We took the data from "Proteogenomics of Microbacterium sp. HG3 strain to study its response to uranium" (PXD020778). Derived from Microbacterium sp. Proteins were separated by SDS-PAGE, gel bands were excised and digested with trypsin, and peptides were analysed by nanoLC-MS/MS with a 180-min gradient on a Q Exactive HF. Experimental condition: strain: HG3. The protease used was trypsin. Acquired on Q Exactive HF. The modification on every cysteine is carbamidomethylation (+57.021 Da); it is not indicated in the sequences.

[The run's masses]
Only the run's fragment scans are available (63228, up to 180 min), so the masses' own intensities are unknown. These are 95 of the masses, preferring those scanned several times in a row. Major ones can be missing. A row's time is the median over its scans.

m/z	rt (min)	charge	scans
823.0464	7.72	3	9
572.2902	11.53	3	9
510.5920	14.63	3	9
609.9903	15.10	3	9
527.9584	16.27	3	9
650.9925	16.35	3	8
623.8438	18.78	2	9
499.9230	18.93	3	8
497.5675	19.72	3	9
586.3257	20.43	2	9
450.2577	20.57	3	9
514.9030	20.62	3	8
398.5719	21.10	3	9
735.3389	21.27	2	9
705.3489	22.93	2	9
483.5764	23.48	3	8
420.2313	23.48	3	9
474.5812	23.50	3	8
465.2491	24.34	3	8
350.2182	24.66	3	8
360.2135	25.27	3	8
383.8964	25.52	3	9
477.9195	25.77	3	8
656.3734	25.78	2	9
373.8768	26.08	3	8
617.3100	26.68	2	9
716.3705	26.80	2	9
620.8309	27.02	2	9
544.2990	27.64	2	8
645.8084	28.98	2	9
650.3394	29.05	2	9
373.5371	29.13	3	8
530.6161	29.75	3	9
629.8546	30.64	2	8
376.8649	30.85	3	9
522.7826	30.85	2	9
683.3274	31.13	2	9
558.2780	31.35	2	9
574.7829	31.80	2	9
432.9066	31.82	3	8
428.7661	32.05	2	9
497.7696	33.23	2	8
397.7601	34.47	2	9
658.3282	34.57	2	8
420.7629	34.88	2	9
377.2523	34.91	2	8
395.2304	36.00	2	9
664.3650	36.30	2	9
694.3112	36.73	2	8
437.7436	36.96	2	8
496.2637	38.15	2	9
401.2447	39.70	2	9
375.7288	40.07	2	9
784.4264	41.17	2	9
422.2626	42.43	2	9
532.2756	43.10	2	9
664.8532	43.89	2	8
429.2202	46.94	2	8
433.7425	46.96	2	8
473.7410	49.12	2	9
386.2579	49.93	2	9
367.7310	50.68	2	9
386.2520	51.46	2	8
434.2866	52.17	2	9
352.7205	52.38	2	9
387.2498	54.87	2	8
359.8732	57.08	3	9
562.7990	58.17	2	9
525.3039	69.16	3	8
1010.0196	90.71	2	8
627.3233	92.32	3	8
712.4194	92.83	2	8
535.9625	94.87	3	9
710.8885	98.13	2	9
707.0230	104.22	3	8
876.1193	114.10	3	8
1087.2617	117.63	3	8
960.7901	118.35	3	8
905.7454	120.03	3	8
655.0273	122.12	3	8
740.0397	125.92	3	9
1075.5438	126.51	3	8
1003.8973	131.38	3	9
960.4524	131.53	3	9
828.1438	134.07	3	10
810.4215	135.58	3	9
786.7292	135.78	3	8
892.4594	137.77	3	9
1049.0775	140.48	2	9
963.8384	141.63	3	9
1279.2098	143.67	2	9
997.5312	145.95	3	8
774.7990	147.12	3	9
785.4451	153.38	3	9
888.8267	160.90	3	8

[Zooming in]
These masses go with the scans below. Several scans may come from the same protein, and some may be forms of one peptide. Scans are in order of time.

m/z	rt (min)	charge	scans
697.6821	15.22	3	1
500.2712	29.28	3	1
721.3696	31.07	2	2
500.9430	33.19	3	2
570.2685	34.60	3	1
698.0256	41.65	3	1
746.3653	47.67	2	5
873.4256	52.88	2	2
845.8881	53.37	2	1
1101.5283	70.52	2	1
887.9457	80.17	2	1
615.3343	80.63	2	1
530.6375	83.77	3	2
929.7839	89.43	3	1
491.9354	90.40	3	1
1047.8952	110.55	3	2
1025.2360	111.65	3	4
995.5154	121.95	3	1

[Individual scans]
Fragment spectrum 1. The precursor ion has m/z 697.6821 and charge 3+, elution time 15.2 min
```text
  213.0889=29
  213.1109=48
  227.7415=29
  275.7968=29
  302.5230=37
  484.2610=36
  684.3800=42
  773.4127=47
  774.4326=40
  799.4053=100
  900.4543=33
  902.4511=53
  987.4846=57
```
Assigned peaks: [(484.26, "y4"), (684.38, "y6"), (773.41, "b7"), (799.41, "y7"), (900.45, "y8"), (902.45, "b8"), (987.48, "y9")]
Rank 1: RLISSTDETTSTDTVTHAR, highly likely

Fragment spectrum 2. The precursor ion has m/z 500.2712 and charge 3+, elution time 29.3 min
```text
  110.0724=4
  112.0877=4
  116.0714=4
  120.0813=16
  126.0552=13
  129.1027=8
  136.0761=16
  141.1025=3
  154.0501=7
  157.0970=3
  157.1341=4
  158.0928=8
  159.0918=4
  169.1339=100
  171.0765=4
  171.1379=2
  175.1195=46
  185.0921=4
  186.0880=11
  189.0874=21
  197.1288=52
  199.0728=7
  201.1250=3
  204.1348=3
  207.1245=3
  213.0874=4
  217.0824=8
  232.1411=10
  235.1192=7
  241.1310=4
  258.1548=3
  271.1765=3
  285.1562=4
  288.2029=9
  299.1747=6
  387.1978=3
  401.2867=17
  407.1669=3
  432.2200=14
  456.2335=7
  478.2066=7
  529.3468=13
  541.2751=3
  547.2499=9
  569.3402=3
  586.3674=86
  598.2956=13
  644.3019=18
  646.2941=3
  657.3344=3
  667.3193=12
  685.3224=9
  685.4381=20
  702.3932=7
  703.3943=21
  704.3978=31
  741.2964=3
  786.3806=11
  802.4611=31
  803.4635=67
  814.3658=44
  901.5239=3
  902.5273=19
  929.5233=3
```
Assigned peaks: [(112.09, "imm R-NH3"), (158.09, "y1-NH3"), (175.12, "y1"), (241.13, "b2-NH3"), (258.15, "b2"), (271.18, "y2-NH3"), (285.16, "internal VGQ"), (288.20, "y2"), (387.20, "b3"), (401.29, "y3"), (529.35, "y4"), (541.28, "b5"), (569.34, "y5-NH3"), (586.37, "y5"), (598.30, "b6"), (657.33, "a7"), (667.32, "b7-H2O"), (685.32, "b7"), (685.44, "y6"), (814.37, "b8"), (901.52, "y8")]
Rank 1: TREPGGSEVGQLIR, almost certain

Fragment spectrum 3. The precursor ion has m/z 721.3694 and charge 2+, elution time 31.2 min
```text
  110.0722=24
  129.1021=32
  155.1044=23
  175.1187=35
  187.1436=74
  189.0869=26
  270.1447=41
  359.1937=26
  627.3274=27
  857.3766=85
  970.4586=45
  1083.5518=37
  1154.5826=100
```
Assigned peaks: [(110.07, "imm H"), (175.12, "y1"), (189.09, "b2"), (270.14, "b3-H2O"), (359.19, "b4"), (627.33, "y5"), (857.38, "y7"), (970.46, "y8"), (1083.55, "y9"), (1154.58, "y10")]
Rank 1: STVALIDDHESVR, almost certain

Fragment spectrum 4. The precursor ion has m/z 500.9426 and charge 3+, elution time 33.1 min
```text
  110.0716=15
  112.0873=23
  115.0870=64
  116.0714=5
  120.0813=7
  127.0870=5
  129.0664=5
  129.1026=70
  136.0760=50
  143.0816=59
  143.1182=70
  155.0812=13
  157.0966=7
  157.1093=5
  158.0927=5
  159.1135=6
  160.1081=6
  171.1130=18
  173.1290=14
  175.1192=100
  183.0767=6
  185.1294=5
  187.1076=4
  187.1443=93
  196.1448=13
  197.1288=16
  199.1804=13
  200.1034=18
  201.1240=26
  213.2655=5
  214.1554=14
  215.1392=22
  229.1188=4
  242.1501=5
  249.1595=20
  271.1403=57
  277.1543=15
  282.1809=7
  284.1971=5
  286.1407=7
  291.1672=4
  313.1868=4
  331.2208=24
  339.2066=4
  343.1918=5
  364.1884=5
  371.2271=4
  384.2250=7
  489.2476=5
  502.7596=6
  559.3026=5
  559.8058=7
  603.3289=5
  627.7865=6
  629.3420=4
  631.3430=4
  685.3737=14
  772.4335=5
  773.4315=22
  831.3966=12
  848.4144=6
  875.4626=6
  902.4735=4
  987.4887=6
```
Assigned peaks: [(112.09, "imm R-NH3"), (115.09, "a2"), (143.08, "b2"), (157.11, "y1-H2O"), (158.09, "y1-NH3"), (175.12, "y1"), (271.14, "b3"), (284.20, "internal LLG"), (313.19, "internal AQL"), (331.22, "y2"), (384.23, "b4"), (502.76, "y9^2"), (559.30, "y10^2"), (559.81, "y10^2 M+1"), (629.34, "y5-NH3"), (831.40, "y7-NH3"), (987.49, "y9-NH3")]
Rank 1: AAQLLGVSDDTVRR, almost certain

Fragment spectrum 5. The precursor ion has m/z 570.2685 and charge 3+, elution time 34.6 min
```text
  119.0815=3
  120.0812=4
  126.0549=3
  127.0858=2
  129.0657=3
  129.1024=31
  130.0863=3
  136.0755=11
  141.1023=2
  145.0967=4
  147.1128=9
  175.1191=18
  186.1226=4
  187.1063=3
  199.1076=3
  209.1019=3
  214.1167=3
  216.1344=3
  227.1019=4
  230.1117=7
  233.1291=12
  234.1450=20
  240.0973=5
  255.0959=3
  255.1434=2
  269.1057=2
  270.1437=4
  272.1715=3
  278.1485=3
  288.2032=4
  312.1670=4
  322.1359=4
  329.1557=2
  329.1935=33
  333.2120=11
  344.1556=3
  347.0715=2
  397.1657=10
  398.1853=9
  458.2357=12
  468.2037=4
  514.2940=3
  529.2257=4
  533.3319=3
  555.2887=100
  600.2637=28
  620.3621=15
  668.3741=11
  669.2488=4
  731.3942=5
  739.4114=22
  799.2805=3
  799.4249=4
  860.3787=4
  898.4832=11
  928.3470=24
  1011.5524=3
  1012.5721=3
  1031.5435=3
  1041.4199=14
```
Assigned peaks: [(175.12, "y1"), (199.11, "internal PE-CO"), (209.10, "internal HA"), (227.10, "internal PE"), (255.14, "y2-NH3"), (272.17, "y2"), (278.15, "y5^2"), (312.17, "y3-NH3"), (329.19, "y3"), (397.17, "b3"), (458.24, "y4"), (468.20, "b4"), (555.29, "y5"), (668.37, "y6"), (928.35, "b8")]
Rank 1: MQHATDDELLPEGPR, almost certain
Looks chimeric with: M(ox)IHMAPYTQSSIVSK (3+), giving y1 147.11, y2 234.15, y3 333.21, b3 398.19, b4 529.23, y5 533.33, b5 600.26, y6 620.36, b7 860.38

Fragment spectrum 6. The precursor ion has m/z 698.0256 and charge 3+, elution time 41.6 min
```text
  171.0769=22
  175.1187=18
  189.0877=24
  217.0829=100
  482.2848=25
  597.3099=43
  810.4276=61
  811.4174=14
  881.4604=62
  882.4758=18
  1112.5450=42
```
Assigned peaks: [(175.12, "y1"), (189.09, "a2"), (217.08, "b2"), (482.28, "y4"), (597.31, "y5"), (810.43, "y8"), (881.46, "y9"), (1112.55, "b10")]
Rank 1: TDVDSPRPMLVAGGVDVHAR, highly likely

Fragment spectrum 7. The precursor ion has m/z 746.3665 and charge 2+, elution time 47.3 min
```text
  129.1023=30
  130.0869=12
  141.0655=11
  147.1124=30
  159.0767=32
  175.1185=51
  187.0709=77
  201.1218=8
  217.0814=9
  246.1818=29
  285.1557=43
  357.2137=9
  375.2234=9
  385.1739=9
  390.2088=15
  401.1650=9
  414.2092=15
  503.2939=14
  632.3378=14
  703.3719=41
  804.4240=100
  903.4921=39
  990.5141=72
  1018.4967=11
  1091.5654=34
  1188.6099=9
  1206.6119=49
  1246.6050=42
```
Assigned peaks: [(159.08, "a2"), (175.12, "y1"), (187.07, "b2"), (201.12, "internal VT"), (217.08, "internal DT"), (390.21, "y4"), (401.17, "b4"), (503.29, "y5"), (632.34, "y6"), (703.37, "y7"), (804.42, "y8"), (903.49, "y9"), (990.51, "y10"), (1091.57, "y11"), (1206.61, "y12")]
Rank 1: GEVDTSVTAELGSAR, almost certain

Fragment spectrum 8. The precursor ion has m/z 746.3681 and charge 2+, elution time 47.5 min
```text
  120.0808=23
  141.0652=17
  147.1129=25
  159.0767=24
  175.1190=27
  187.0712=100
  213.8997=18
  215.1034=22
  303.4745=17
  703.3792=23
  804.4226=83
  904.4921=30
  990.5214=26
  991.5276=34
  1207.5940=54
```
The same precursor as scan 7 and at about the same time. The peaks in common include that scan's b2, y1, y7, y8 and y10.
Assigned peaks: [(159.08, "a2"), (175.12, "y1"), (187.07, "b2"), (215.10, "internal VD"), (703.38, "y7"), (804.42, "y8"), (990.52, "y10")]
Rank 1: GEVDTSVTAELGSAR, highly likely

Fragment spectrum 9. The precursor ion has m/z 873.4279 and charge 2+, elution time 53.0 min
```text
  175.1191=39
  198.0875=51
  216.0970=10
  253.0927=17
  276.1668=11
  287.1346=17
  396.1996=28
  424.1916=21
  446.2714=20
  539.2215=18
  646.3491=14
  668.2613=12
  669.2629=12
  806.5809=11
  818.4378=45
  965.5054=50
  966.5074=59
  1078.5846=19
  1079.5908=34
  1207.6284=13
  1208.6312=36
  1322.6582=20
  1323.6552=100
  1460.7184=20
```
Assigned peaks: [(175.12, "y1"), (198.09, "b3-H2O"), (216.10, "b3"), (253.09, "internal HD"), (276.17, "y2"), (287.13, "b4"), (396.20, "a5"), (424.19, "b5"), (446.27, "y4"), (539.22, "b6"), (646.35, "y6"), (668.26, "b7"), (818.44, "y8"), (965.51, "y9"), (966.51, "y9 M+1"), (1078.58, "y10"), (1207.63, "y11"), (1322.66, "y12")]
Rank 1: GSAAHDELFATAEGITR, almost certain

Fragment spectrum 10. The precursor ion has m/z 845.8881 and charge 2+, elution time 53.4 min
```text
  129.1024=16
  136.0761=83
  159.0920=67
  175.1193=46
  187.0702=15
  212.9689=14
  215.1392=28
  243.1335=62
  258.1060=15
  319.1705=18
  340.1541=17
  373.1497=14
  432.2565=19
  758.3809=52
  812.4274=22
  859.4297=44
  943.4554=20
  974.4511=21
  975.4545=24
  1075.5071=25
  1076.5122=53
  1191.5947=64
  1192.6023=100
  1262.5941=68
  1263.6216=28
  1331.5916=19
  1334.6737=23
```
Assigned peaks: -
Rank 1: no reliable match

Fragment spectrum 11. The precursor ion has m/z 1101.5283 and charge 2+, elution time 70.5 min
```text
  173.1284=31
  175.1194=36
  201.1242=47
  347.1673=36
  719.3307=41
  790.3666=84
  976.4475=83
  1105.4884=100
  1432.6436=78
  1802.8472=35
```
Assigned peaks: [(173.13, "a2"), (175.12, "y1"), (201.12, "b2"), (347.17, "y3"), (719.33, "y7"), (790.37, "y8"), (976.45, "y9"), (1105.49, "y10"), (1432.64, "y13")]
Rank 1: TVAQGEALNNVEWASAVDGDR, highly likely

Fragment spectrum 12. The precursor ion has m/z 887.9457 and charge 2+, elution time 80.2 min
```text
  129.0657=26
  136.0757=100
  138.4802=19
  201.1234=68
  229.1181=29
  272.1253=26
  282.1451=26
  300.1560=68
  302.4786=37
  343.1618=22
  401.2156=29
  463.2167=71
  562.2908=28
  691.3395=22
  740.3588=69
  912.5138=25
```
Assigned peaks: [(129.07, "internal GA"), (136.08, "imm Y"), (201.12, "a2"), (229.12, "b2"), (272.13, "internal DVG"), (282.15, "b3-H2O"), (300.16, "b3"), (343.16, "internal GAVD"), (463.22, "b4"), (562.29, "b5"), (691.34, "b6")]
Rank 1: EVAYVEPAATGGAVDVGAV, highly likely

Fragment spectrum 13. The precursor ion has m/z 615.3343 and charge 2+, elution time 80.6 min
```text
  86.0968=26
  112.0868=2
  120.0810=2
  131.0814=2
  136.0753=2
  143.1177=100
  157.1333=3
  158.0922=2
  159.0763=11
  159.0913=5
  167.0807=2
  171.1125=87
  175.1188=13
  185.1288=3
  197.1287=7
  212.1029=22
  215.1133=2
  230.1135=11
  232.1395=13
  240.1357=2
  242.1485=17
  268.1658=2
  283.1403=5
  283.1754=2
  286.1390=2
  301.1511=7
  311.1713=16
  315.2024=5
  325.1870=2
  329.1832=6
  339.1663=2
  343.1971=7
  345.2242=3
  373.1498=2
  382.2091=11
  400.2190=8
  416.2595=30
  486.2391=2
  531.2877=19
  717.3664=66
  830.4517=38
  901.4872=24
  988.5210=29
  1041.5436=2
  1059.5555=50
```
Assigned peaks: [(86.10, "imm L/I"), (112.09, "imm R-NH3"), (131.08, "internal AS-CO"), (143.12, "a2"), (157.13, "internal AI-CO"), (158.09, "y1-NH3"), (159.08, "internal AS"), (159.09, "imm W"), (171.11, "b2"), (175.12, "y1"), (185.13, "internal AI"), (212.10, "internal ASA-H2O"), (215.11, "y2-NH3"), (230.11, "internal ASA"), (232.14, "y2"), (242.15, "b3"), (311.17, "b4-H2O"), (329.18, "b4"), (343.20, "internal ASAI"), (345.22, "y3"), (373.15, "internal WDA"), (382.21, "b5-H2O"), (400.22, "b5"), (416.26, "y4"), (531.29, "y5"), (717.37, "y6"), (830.45, "y7"), (901.49, "y8"), (988.52, "y9"), (1041.54, "y10-H2O"), (1059.56, "y10")]
Rank 1: AVASAIWDAIGR, almost certain

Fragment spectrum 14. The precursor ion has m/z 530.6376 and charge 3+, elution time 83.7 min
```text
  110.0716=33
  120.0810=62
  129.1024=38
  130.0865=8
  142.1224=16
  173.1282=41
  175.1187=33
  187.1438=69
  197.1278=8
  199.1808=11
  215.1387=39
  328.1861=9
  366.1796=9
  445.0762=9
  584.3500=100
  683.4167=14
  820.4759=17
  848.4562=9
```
Assigned peaks: [(110.07, "imm H"), (175.12, "y1"), (187.14, "a2"), (197.13, "b2-H2O"), (215.14, "b2"), (328.19, "internal IDV"), (584.35, "y6"), (683.42, "y7"), (820.48, "y8")]
Rank 1: LTIDVLDHVPGLAAR, highly likely

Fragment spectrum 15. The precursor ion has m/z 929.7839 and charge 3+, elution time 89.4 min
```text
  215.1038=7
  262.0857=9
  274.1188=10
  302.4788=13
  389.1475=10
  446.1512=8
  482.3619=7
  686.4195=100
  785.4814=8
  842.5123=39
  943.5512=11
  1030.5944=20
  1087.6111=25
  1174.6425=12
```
Assigned peaks: [(446.15, "b5"), (686.42, "y6"), (785.48, "y7"), (842.51, "y8"), (943.55, "y9"), (1030.59, "y10"), (1087.61, "y11"), (1174.64, "y12")]
Rank 1: GSDGEVFGDDLYVASTSGSTGVPTTVIR, highly likely

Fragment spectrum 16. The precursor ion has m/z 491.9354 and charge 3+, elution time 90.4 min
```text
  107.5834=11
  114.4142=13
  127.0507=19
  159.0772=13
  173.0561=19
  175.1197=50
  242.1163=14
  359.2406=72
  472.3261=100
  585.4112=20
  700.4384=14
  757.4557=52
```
Assigned peaks: [(159.08, "internal TG"), (173.06, "b2"), (175.12, "y1"), (359.24, "y3"), (472.33, "y4"), (585.41, "y5"), (700.44, "y6"), (757.46, "y7")]
Rank 1: GDATTGTLGDILALR, almost certain

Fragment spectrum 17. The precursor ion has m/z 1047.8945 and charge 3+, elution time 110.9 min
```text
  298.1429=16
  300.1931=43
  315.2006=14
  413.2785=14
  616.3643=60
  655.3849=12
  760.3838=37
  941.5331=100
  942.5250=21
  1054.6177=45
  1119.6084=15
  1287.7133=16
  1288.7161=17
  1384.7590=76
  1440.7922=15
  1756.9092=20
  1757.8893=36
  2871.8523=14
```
Assigned peaks: -
Rank 1: no confident match

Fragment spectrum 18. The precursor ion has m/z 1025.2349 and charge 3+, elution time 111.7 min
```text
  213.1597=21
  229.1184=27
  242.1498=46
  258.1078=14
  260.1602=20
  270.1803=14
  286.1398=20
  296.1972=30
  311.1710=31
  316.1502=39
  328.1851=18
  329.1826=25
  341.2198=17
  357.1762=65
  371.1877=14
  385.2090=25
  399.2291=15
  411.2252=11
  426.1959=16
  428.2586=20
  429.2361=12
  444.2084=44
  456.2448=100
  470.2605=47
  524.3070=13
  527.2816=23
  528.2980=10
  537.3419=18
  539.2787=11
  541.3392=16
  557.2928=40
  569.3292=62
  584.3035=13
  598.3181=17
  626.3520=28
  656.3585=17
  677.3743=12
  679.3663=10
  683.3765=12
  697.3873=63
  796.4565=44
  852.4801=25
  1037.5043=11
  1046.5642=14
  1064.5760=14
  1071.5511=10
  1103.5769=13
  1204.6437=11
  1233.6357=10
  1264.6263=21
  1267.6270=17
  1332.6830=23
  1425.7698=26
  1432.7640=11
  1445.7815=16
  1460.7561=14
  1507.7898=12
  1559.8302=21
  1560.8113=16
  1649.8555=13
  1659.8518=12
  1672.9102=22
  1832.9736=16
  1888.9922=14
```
Assigned peaks: -
Rank 1: unidentified

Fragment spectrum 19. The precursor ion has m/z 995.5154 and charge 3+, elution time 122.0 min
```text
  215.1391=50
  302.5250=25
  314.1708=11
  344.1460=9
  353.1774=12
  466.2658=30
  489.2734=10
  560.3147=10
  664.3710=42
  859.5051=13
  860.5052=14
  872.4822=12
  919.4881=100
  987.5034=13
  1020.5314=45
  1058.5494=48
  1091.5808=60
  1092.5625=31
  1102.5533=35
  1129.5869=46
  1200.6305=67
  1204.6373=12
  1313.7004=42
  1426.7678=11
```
Assigned peaks: -
Rank 1: no confident match

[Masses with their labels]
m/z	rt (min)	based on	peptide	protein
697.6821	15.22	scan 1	RLISSTDETTSTDTVTHAR	-
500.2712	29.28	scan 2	TREPGGSEVGQLIR	tmk
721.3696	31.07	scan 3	STVALIDDHESVR	Response regulator (A0AAJ6ASL8)
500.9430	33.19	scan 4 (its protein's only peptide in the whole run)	AAQLLGVSDDTVRR	MerR family transcriptional regulator (A0A4Y4B8Q3) (rests on one peptide)
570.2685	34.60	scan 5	MQHATDDELLPEGPR	-
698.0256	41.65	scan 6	TDVDSPRPMLVAGGVDVHAR	-
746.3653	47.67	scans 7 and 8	GEVDTSVTAELGSAR	-
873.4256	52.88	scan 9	GSAAHDELFATAEGITR	-
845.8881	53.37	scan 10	unlabelled	-
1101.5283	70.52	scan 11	TVAQGEALNNVEWASAVDGDR	Response regulator (A0AAJ6ASL8)
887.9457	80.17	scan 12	EVAYVEPAATGGAVDVGAV	-
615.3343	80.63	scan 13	AVASAIWDAIGR	-
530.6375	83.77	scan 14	LTIDVLDHVPGLAAR	-
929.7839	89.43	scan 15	GSDGEVFGDDLYVASTSGSTGVPTTVIR	-
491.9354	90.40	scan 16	GDATTGTLGDILALR	Fumarylacetoacetate hydrolase family protein (A0AAJ5VD74)
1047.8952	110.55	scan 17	unlabelled	-
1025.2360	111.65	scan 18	unlabelled	-
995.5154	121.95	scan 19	unlabelled	-

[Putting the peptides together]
- Scans 3 and 11: 2 peptides of Response regulator (PWF71_05645, A0AAJ6ASL8, Microbacterium maritypicum). These scans cover residues 2-14 and 118-138 of its 219 residues.